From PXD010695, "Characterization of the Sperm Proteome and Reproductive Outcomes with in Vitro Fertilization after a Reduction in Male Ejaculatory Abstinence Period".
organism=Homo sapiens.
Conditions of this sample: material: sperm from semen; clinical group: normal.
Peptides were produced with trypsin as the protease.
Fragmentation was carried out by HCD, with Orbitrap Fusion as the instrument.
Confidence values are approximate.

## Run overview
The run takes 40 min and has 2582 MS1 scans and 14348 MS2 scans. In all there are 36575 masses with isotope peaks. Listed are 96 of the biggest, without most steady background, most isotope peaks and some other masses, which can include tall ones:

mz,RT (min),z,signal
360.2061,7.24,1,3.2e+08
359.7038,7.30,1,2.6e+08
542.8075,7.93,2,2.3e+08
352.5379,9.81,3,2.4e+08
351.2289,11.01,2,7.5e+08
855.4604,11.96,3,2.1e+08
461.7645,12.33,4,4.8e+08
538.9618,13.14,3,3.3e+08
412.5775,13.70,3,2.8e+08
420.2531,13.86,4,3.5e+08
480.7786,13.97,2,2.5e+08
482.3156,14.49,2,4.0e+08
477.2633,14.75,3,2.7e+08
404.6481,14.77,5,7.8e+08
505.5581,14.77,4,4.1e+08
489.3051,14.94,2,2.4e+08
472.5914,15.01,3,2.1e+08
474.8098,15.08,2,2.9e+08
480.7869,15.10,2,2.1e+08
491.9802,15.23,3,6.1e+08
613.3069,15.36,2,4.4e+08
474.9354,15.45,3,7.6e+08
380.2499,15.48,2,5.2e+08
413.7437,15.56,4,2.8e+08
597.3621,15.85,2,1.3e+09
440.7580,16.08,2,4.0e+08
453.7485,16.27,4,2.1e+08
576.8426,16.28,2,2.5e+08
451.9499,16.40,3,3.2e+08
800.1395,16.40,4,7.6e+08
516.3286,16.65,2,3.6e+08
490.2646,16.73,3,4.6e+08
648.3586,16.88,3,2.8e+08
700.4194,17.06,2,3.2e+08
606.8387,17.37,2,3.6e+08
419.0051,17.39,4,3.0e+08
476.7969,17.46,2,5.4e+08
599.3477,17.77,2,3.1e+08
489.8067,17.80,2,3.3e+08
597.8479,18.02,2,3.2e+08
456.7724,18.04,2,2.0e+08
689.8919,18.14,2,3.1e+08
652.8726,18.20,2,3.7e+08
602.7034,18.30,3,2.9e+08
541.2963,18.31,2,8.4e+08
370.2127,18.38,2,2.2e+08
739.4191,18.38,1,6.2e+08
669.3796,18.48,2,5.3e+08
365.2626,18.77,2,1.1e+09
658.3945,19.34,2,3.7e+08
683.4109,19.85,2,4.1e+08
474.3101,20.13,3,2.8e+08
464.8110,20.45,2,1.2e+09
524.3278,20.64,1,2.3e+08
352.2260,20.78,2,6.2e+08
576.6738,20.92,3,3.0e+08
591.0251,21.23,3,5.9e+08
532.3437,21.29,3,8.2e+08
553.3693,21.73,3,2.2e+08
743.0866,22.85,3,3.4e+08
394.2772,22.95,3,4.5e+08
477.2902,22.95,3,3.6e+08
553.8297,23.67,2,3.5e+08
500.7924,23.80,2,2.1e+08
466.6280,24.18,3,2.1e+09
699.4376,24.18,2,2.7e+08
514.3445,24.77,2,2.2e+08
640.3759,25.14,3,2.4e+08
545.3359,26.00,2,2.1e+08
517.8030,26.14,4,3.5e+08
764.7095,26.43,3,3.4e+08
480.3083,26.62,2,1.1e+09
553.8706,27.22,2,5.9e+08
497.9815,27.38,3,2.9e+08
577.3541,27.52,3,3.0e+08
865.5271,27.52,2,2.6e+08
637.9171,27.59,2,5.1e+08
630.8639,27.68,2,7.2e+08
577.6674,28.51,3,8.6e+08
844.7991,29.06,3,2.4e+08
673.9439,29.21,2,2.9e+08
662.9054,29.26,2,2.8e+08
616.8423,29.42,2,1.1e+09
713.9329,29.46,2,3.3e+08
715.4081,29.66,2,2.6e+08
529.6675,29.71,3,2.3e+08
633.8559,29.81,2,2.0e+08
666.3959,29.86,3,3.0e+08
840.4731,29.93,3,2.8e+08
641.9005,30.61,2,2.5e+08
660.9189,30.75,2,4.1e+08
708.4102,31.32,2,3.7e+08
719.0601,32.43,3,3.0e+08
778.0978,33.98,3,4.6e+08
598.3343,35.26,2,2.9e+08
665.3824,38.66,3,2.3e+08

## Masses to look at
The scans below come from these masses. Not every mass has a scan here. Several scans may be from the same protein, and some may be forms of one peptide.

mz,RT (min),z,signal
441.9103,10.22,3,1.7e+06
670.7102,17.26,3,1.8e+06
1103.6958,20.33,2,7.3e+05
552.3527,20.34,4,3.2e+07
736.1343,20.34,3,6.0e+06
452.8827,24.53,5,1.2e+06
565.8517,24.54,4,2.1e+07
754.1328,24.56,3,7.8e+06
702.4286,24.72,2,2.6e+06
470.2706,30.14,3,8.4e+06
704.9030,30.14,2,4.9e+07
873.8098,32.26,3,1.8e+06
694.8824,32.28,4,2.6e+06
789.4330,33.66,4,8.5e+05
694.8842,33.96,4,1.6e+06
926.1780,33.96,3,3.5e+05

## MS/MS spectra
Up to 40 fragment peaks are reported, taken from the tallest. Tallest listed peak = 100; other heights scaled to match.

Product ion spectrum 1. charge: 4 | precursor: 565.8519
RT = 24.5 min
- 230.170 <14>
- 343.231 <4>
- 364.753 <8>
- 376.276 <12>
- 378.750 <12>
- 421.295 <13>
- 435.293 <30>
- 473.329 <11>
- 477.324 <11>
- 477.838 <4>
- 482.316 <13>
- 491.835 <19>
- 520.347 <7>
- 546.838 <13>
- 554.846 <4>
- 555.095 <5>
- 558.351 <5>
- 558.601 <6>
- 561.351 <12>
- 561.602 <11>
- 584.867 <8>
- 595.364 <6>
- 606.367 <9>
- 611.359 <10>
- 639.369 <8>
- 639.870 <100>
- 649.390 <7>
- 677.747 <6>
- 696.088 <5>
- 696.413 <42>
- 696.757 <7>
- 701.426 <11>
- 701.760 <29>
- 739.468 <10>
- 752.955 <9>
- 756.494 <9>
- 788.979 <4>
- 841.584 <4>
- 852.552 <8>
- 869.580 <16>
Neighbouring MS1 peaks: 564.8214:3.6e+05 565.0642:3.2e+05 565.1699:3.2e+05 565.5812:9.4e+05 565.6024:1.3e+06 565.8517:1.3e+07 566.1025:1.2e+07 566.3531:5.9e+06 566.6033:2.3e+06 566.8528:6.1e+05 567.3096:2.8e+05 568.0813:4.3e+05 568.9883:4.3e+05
Fragment matches: 376.276 = y1+ +K(tmt), 477.324 = y2+ +T, 606.367 = y3+ +E, 482.316 = y4++ +K(tmt), 546.838 = y5++ +E, 611.359 = y6++ +E, 639.870 = y7++ +G, 696.413 = y8++ +I, 752.955 = y9++ +L, 343.231 = b4++, 756.494 = b5+ +A, 378.750 = b5++, 869.580 = b6+ +L, 435.293 = b6++, 491.835 = b7++ +I, 520.347 = b8++ +G, 584.867 = b9++ +E, 649.390 = b10++ +E, 595.364 = b12+++ +K(tmt)E, 739.468 = b5-NH3+, 852.552 = b6-NH3+, 841.584 = a6+, 561.351 = p-H2O++++, 230.170 = intact tag, 561.602 = p-H2O++++ isotope
Proposed peptide: (tmt)-RLVSALIGEEK(tmt)ETK(tmt) (prob. 99%)
From: A-kinase anchor protein 4 (AKAP4, Q5JQC9)

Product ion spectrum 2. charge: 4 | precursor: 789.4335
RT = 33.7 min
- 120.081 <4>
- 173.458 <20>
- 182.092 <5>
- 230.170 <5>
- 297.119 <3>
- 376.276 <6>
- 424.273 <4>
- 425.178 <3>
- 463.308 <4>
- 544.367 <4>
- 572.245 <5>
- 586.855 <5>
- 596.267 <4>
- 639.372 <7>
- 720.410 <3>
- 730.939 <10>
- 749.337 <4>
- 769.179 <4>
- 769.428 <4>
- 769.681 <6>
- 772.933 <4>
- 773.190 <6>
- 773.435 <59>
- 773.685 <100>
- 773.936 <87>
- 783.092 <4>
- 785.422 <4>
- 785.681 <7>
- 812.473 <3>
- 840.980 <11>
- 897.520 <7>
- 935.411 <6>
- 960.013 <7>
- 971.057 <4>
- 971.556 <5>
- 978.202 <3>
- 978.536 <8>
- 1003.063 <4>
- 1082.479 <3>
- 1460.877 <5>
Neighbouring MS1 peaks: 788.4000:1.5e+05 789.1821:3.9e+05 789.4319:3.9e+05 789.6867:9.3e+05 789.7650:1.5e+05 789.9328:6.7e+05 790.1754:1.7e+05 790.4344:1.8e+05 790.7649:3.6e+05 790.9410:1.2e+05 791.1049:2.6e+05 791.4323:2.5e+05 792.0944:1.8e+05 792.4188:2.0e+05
Fragment matches: 424.273 = y5++, 960.013 = b12++, 773.435 = p-CH4SO++++, 120.081 = imm F, 230.170 = intact tag, 773.685 = p-CH4SO++++ isotope, 773.936 = p-CH4SO++++ 2nd isotope
Proposed peptide: (tmt)-NLFNQWK(tmt)QNATDIM(ox)EAMLK(tmt)R (prob. 55%); (tmt)-NLFNQWK(tmt)QNATDIMEAM(ox)LK(tmt)R (prob. 5%)
Localization is not certain.
From: A-kinase anchor protein 4 (AKAP4, Q5JQC9), if the peptide is right

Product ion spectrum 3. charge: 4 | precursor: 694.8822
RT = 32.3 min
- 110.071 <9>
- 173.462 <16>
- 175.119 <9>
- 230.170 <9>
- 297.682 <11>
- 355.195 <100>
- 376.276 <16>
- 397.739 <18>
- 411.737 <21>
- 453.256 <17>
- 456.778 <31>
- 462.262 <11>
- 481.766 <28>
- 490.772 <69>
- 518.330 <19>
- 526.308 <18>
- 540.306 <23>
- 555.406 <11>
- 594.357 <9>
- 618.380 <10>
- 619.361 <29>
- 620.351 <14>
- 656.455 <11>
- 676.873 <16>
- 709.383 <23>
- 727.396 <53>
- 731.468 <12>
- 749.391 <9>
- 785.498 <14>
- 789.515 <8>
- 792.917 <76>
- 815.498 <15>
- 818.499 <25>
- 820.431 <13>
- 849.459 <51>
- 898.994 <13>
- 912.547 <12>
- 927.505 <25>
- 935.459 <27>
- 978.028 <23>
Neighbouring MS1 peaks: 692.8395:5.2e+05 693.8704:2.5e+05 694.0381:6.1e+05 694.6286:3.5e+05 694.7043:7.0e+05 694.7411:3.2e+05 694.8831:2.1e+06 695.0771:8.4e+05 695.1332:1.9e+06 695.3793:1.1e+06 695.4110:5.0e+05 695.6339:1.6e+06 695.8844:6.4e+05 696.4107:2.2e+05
Fragment matches: 175.119 = y1+ +R, 789.515 = y5+, 518.330 = y7++ +FV, 619.361 = y9++ +SD, 676.873 = y10++ +D, 727.396 = y11++ +T, 792.917 = y12++ +M, 849.459 = y13++ +L, 898.994 = y14++ +V, 927.505 = y15++ +G, 978.028 = y16++ +T, 594.357 = b3+ +(tmt)-NLH, 297.682 = b3++, 709.383 = b4+ +N(deam), 355.195 = b4++, 411.737 = b5++ +I, 462.262 = b6++ +T, 490.772 = b7++ +G, 540.306 = b8++ +V, 453.256 = b6-H2O++, 481.766 = b7-H2O++, 110.071 = imm H, 230.170 = intact tag
Proposed peptide: (tmt)-NLHN(deam)ITGVLMTDSDFVSAVK(tmt)R (prob. 99%)
From: A-kinase anchor protein 4 (AKAP4, Q5JQC9)

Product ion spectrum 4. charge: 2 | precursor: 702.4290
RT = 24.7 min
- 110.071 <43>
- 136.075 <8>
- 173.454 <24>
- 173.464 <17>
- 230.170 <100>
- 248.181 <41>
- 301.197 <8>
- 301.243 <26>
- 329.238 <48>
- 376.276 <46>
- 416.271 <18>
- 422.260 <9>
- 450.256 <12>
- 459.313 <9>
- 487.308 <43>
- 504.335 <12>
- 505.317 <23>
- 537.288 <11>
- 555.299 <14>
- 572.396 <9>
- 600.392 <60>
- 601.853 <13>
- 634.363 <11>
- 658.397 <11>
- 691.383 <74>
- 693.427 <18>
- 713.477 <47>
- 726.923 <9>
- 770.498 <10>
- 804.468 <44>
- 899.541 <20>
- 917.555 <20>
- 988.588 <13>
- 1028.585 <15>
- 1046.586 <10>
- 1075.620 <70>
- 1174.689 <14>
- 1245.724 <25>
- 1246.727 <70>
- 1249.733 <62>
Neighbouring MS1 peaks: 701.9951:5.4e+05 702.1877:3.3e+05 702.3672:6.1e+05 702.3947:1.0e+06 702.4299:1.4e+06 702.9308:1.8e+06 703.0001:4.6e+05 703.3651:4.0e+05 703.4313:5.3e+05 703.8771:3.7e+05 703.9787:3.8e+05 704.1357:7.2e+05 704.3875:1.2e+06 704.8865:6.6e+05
Fragment matches: 376.276 = y1+ +K(tmt), 505.317 = y2+ +E, 634.363 = y3+ +E, 691.383 = y4+ +G, 804.468 = y5+ +I, 917.555 = y6+ +L, 988.588 = y7+ +A, 1075.620 = y8+ +S, 329.238 = b1+ +(tmt)-V, 416.271 = b2+ +S, 487.308 = b3+ +A, 600.392 = b4+ +L, 713.477 = b5+ +I, 770.498 = b6+ +G, 899.541 = b7+ +E, 1028.585 = b8+ +E, 301.243 = a1+, 459.313 = a3+, 572.396 = a4+, 693.427 = p-H2O++, 230.170 = intact tag
Proposed peptide: (tmt)-VSALIGEEK(tmt) (prob. 99%)
From: A-kinase anchor protein 4 (AKAP4, Q5JQC9)

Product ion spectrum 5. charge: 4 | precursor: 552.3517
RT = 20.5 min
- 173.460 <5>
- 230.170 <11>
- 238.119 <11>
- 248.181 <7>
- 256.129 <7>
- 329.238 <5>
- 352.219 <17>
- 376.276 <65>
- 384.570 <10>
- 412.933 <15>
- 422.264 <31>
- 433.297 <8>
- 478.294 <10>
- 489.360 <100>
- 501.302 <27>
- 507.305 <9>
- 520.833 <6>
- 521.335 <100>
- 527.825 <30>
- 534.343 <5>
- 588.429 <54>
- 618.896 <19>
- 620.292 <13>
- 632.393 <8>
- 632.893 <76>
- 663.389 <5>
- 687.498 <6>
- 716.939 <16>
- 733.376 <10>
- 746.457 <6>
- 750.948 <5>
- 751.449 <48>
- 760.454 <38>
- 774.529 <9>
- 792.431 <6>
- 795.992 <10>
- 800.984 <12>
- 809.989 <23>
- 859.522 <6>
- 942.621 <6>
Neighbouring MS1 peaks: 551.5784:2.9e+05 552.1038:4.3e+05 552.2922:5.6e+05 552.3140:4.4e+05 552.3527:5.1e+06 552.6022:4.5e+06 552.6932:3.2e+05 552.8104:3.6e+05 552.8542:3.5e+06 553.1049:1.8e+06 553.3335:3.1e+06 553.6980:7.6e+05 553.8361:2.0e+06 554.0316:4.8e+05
Fragment matches: 376.276 = y1+ +K(tmt), 489.360 = y2+ +L, 588.429 = y3+ +V, 687.498 = y4+ +V, 774.529 = y5+ +S, 942.621 = y7+ +PA, 329.238 = b1+ +(tmt)-V, 527.825 = b6++, 352.219 = b6+++, 384.570 = b7+++ +P, 632.893 = b8++ +I, 422.264 = b8+++, 716.939 = b10++ +PA, 478.294 = b10+++, 760.454 = b11++ +S, 507.305 = b11+++, 809.989 = b12++ +V, 859.522 = b13++ +V, 751.449 = b11-H2O++, 800.984 = b12-H2O++, 238.119 = int. PAS-H2O, 256.129 = int. PAS, 230.170 = intact tag
Proposed peptide: (tmt)-VHSSGK(tmt)PIPASVVLK(tmt) (prob. 99%)
From: A-kinase anchor protein 4 (AKAP4, Q5JQC9)

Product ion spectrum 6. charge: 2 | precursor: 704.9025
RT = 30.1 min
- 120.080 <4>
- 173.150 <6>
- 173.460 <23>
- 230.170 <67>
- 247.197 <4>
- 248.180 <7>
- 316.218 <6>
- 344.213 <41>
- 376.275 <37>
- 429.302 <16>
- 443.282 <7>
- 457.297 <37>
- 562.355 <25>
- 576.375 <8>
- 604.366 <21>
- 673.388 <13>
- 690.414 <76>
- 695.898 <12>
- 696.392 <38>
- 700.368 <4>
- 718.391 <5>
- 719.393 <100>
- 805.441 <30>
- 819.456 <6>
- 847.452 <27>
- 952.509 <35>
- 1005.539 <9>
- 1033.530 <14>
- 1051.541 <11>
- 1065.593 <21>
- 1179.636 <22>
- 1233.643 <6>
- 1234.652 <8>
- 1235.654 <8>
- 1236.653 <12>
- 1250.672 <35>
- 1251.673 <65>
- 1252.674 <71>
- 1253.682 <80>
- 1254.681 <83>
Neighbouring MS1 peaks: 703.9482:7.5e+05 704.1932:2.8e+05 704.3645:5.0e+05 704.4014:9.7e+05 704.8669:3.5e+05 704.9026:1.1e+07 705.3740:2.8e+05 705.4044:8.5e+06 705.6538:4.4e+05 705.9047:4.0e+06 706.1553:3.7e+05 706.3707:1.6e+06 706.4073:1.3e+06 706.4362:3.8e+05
Fragment matches: 376.275 = y1+ +K(tmt), 562.355 = y2+ +W, 690.414 = y3+ +Q, 805.441 = y4+ +N(deam), 952.509 = y5+ +F, 1065.593 = y6+ +L, 344.213 = b1+ +(tmt)-N, 457.297 = b2+ +L, 604.366 = b3+ +F, 719.393 = b4+ +N(deam), 847.452 = b5+ +Q, 1033.530 = b6+ +W, 673.388 = y3-NH3+, 316.218 = a1+, 429.302 = a2+, 576.375 = a3+, 819.456 = a5+, 1005.539 = a6+, 695.898 = p-H2O++, 696.392 = p-NH3++, 120.080 = imm F, 230.170 = intact tag
Proposed peptide: (tmt)-NLFN(deam)QWK(tmt) (prob. 99%)
From: A-kinase anchor protein 4 (AKAP4, Q5JQC9)

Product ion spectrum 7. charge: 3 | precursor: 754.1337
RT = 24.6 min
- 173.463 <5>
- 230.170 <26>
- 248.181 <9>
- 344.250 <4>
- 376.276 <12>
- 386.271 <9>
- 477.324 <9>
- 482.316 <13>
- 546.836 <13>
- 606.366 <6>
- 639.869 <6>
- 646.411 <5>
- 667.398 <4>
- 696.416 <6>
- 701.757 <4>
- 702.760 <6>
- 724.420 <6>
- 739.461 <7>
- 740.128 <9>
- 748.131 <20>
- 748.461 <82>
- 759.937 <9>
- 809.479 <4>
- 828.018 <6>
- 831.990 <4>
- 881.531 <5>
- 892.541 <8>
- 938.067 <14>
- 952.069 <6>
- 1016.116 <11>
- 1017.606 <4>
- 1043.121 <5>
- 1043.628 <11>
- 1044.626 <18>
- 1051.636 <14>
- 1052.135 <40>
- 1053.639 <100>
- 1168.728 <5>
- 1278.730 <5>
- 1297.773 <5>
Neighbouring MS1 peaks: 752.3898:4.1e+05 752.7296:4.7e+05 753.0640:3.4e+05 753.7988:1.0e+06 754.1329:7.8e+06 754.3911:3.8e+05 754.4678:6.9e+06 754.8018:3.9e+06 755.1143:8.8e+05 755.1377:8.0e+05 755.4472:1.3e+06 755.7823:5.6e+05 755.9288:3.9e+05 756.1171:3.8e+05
The same neutral mass as scan 1, in a different charge state and at about the same time. Recurring here: that scan's y1+, y2+, y3+, y4++, y5++, y7++ and y8++.
Fragment matches: 376.276 = y1+ +K(tmt), 477.324 = y2+ +T, 606.366 = y3+ +E, 482.316 = y4++ +K(tmt), 546.836 = y5++ +E, 1278.730 = y7+ +GE, 639.869 = y7++, 696.416 = y8++ +I, 831.990 = y11++ +SAL, 881.531 = y12++ +V, 938.067 = y13++ +L, 386.271 = b1+ +(tmt)-R, 1168.728 = b9+, 1297.773 = b10+ +E, 828.018 = b11++ +K(tmt), 892.541 = b12++ +E, 739.461 = b5-NH3+, 748.131 = p-H2O+++, 748.461 = p-NH3+++, 230.170 = intact tag
Proposed peptide: (tmt)-RLVSALIGEEK(tmt)ETK(tmt) (prob. 99%)
From: A-kinase anchor protein 4 (AKAP4, Q5JQC9)

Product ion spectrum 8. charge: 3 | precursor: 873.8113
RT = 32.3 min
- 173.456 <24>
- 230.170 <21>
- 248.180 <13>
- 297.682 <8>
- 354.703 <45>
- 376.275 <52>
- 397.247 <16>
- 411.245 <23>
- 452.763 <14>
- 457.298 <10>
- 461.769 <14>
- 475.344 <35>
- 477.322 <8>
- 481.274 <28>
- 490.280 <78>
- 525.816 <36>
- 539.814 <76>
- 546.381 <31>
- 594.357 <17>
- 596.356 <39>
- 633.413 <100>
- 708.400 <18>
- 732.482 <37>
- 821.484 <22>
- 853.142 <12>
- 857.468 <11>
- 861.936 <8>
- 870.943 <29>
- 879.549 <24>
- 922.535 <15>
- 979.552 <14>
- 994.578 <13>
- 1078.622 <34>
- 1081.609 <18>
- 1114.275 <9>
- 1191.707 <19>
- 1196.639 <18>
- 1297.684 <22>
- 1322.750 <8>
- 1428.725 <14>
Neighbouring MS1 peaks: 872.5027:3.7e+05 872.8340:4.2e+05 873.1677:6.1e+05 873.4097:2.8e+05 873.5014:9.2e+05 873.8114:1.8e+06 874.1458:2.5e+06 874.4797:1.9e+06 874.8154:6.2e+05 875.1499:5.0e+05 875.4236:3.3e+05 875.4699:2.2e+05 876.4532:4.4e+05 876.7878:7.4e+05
Relative to scan 3, the neutral mass is about 157.09 Da lighter. Recurring here: that scan's b3+ and b3++. Shifted by that mass, divided by the ion's charge: that scan's b8++ to 461.769 (b6++ here).
Fragment matches: 376.275 = y1+ +K(tmt), 475.344 = y2+ +V, 546.381 = y3+ +A, 633.413 = y4+ +S, 732.482 = y5+ +V, 879.549 = y6+ +F, 994.578 = y7+ +D, 1081.609 = y8+ +S, 1196.639 = y9+ +D, 1297.684 = y10+ +T, 1428.725 = y11+ +M, 457.298 = b2+ +(tmt)-NL, 594.357 = b3+ +H, 297.682 = b3++, 708.400 = b4+ +N, 354.703 = b4++, 821.484 = b5+ +I, 411.245 = b5++, 922.535 = b6+ +T, 461.769 = b6++, 979.552 = b7+ +G, 490.280 = b7++, 1078.622 = b8+ +V, 539.814 = b8++, 1191.707 = b9+ +L, 596.356 = b9++, 1322.750 = b10+ +M, 870.943 = b14++, 452.763 = b6-H2O++, 481.274 = b7-H2O++, 861.936 = b14-H2O++, 230.170 = intact tag
Proposed peptide: (tmt)-NLHNITGVLMTDSDFVSAVK(tmt) (prob. 99%)
From: A-kinase anchor protein 4 (AKAP4, Q5JQC9)

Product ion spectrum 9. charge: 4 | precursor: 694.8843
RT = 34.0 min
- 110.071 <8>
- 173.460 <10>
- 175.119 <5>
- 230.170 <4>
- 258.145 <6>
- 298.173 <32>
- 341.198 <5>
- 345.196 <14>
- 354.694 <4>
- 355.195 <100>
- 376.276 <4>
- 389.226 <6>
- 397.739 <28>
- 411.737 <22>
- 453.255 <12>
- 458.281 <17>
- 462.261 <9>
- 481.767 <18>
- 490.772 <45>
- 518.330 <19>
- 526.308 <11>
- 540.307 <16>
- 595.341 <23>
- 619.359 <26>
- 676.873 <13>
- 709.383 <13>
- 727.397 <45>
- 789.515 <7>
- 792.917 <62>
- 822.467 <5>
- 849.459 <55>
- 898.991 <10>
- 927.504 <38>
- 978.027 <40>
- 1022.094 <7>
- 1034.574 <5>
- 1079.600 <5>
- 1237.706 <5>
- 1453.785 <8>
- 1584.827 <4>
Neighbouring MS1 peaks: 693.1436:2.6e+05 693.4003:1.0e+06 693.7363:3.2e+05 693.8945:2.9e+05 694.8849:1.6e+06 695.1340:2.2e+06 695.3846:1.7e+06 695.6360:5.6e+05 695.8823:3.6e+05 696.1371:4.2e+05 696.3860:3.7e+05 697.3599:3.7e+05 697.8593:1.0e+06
Same precursor as scan 3, but 2 min later. A modification may sit on another residue here, which would move the fragments between the two sites. Shared peaks include that scan's y9++, y10++, y11++, y12++, y13++, y14++, y15++ and y16++.
Fragment matches: 175.119 = y1+ +R, 789.515 = y5+, 518.330 = y7++ +FV, 1237.706 = y9+ +SD, 619.359 = y9++, 676.873 = y10++ +D, 1453.785 = y11+ +T, 727.397 = y11++, 1584.827 = y12+ +M, 792.917 = y12++, 849.459 = y13++ +L, 898.991 = y14++ +V, 927.504 = y15++ +G, 978.027 = y16++ +T, 1034.574 = y17++ +I, 345.196 = b1+ +(tmt)-N(deam), 458.281 = b2+ +L, 595.341 = b3+ +H, 298.173 = b3++, 709.383 = b4+ +N, 355.195 = b4++, 822.467 = b5+ +I, 411.737 = b5++, 462.261 = b6++ +T, 490.772 = b7++ +G, 1079.600 = b8+ +V, 540.307 = b8++, 453.255 = b6-H2O++, 481.767 = b7-H2O++, 258.145 = int. TGV, 110.071 = imm H, 230.170 = intact tag
Proposed peptide: (tmt)-N(deam)LHNITGVLMTDSDFVSAVK(tmt)R (prob. 99%)
From: A-kinase anchor protein 4 (AKAP4, Q5JQC9)

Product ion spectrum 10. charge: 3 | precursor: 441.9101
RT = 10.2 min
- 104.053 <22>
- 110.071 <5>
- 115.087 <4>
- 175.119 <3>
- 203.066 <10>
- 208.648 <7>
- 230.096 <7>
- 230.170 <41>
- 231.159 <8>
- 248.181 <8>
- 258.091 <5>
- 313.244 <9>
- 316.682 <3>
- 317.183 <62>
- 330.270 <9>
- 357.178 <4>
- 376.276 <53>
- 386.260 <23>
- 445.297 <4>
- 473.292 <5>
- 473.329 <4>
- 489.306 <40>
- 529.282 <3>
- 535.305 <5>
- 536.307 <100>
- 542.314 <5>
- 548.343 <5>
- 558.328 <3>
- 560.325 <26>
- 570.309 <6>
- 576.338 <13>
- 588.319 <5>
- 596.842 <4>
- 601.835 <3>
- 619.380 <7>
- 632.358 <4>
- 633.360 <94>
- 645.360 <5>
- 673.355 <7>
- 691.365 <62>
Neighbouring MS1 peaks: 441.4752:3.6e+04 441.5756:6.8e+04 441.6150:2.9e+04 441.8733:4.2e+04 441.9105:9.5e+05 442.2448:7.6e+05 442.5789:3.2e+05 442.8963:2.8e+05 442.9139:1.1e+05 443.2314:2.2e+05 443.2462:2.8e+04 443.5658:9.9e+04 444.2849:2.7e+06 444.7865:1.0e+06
Fragment matches: 376.276 = y1+ +K(tmt), 536.307 = y2+ +C(cam), 633.360 = y3+ +P, 317.183 = y3++, 596.842 = y6++ +K(tmt)SD, 489.306 = b2+ +MK(tmt), 576.338 = b3+ +S, 691.365 = b4+ +D, 558.328 = b3-H2O+, 673.355 = b4-H2O+, 548.343 = a3+, 203.066 = int. SD, 230.096 = int. PC(cam)-CO, 258.091 = int. PC(cam), 445.297 = int. K(tmt)S, 542.314 = int. K(tmt)SD-H2O, 560.325 = int. K(tmt)SD, 104.053 = imm M, 230.170 = intact tag
Proposed peptide: MK(tmt)SDPC(cam)K(tmt) (prob. 99%)
From: A-kinase anchor protein 4 (AKAP4, Q5JQC9)

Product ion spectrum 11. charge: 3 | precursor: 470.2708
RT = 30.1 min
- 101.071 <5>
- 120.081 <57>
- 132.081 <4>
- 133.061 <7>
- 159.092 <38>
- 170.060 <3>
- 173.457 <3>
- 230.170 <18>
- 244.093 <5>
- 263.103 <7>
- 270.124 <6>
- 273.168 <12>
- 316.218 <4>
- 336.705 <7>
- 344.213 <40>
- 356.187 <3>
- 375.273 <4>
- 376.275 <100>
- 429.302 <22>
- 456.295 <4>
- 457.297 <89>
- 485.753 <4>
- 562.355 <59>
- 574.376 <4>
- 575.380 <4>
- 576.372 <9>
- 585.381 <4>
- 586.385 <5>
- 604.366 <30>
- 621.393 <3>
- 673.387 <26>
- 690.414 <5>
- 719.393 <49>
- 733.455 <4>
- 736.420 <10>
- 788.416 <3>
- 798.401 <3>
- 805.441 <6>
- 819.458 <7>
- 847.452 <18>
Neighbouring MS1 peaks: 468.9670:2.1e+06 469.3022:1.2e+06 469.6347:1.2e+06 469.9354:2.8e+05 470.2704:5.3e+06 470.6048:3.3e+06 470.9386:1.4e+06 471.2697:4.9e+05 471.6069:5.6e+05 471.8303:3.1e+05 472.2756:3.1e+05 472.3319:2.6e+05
The same neutral mass as scan 6, in a different charge state and at about the same time. The peaks in common include scan 6's b2+, b3+, b4+, b5+, y1+, y2+, y3+ and y4+.
Fragment matches: 376.275 = y1+ +K(tmt), 562.355 = y2+ +W, 690.414 = y3+ +Q, 805.441 = y4+ +N(deam), 344.213 = b1+ +(tmt)-N, 457.297 = b2+ +L, 604.366 = b3+ +F, 719.393 = b4+ +N(deam), 847.452 = b5+ +Q, 273.168 = y2-NH3++, 673.387 = y3-NH3+, 788.416 = y4-NH3+, 316.218 = a1+, 429.302 = a2+, 576.372 = a3+, 819.458 = a5+, 244.093 = int. N(deam)Q, 263.103 = int. FN(deam), 101.071 = imm Q, 120.081 = imm F, 159.092 = imm W, 230.170 = intact tag
Proposed peptide: (tmt)-NLFN(deam)QWK(tmt) (prob. 99%)
From: A-kinase anchor protein 4 (AKAP4, Q5JQC9)

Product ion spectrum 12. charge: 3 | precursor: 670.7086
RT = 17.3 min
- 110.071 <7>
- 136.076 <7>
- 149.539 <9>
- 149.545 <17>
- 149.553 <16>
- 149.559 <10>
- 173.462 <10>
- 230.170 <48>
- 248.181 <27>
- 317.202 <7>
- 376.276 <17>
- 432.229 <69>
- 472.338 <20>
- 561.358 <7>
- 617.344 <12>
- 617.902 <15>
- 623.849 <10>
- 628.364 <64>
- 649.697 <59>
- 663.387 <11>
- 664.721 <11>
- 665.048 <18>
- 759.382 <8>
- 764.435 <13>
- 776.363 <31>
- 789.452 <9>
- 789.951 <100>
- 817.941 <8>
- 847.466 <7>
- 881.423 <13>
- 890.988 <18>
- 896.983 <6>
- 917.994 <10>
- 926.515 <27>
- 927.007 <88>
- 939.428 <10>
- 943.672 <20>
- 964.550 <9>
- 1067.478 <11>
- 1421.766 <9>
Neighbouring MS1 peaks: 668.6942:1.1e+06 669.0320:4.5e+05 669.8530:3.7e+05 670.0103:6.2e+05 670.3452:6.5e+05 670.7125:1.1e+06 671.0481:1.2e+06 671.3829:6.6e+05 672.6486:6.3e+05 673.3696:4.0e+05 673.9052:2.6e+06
Fragment matches: 376.276 = y1+ +K(tmt), 663.387 = y4+ +SAE, 764.435 = y5+ +T, 964.550 = y7+ +SL, 789.951 = y10++ +PC(cam)K(tmt), 847.466 = y11++ +D, 317.202 = b1+ +(tmt)-S, 432.229 = b2+ +D, 623.849 = b7++, 230.170 = intact tag
Proposed peptide: (tmt)-SDPC(cam)K(tmt)SLTSAEK(tmt) (prob. 99%)
From: A-kinase anchor protein 4 (AKAP4, Q5JQC9)
Likely co-fragmented peptide: (tmt)-SQESDYQPIK(tmt)K(tmt) (3+), giving 776.363 = b5+, 939.428 = b6+, 943.672 = y4+, 1067.478 = b7+

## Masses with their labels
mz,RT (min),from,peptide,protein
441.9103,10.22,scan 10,MK(tmt)SDPC(cam)K(tmt),AKAP4
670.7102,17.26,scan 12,(tmt)-SDPC(cam)K(tmt)SLTSAEK(tmt),AKAP4
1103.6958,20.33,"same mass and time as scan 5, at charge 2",(tmt)-VHSSGK(tmt)PIPASVVLK(tmt),AKAP4
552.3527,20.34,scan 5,(tmt)-VHSSGK(tmt)PIPASVVLK(tmt),AKAP4
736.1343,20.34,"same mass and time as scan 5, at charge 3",(tmt)-VHSSGK(tmt)PIPASVVLK(tmt),AKAP4
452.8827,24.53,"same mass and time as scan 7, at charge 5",(tmt)-RLVSALIGEEK(tmt)ETK(tmt),AKAP4
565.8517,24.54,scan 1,(tmt)-RLVSALIGEEK(tmt)ETK(tmt),AKAP4
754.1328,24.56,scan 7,(tmt)-RLVSALIGEEK(tmt)ETK(tmt),AKAP4
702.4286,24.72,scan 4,(tmt)-VSALIGEEK(tmt),AKAP4
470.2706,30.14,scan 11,(tmt)-NLFN(deam)QWK(tmt),AKAP4
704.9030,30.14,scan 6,(tmt)-NLFN(deam)QWK(tmt),AKAP4
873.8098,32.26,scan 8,(tmt)-NLHNITGVLMTDSDFVSAVK(tmt),AKAP4
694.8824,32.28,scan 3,(tmt)-NLHN(deam)ITGVLMTDSDFVSAVK(tmt)R,AKAP4
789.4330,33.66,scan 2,(tmt)-NLFNQWK(tmt)QNATDIM(ox)EAMLK(tmt)R (uncertain),"AKAP4, if the peptide is right"
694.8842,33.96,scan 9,(tmt)-N(deam)LHNITGVLMTDSDFVSAVK(tmt)R,AKAP4
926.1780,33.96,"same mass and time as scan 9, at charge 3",(tmt)-N(deam)LHNITGVLMTDSDFVSAVK(tmt)R,AKAP4

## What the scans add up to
- Scans 1, 3, 4, 5, 6, 7, 8, 9, 10, 11 and 12: 8 peptides of A-kinase anchor protein 4 (AKAP4, Q5JQC9). These scans cover residues 354-368, 389-416, 429-442 and 482-495 of its 854 residues. Scan 2 may belong here too.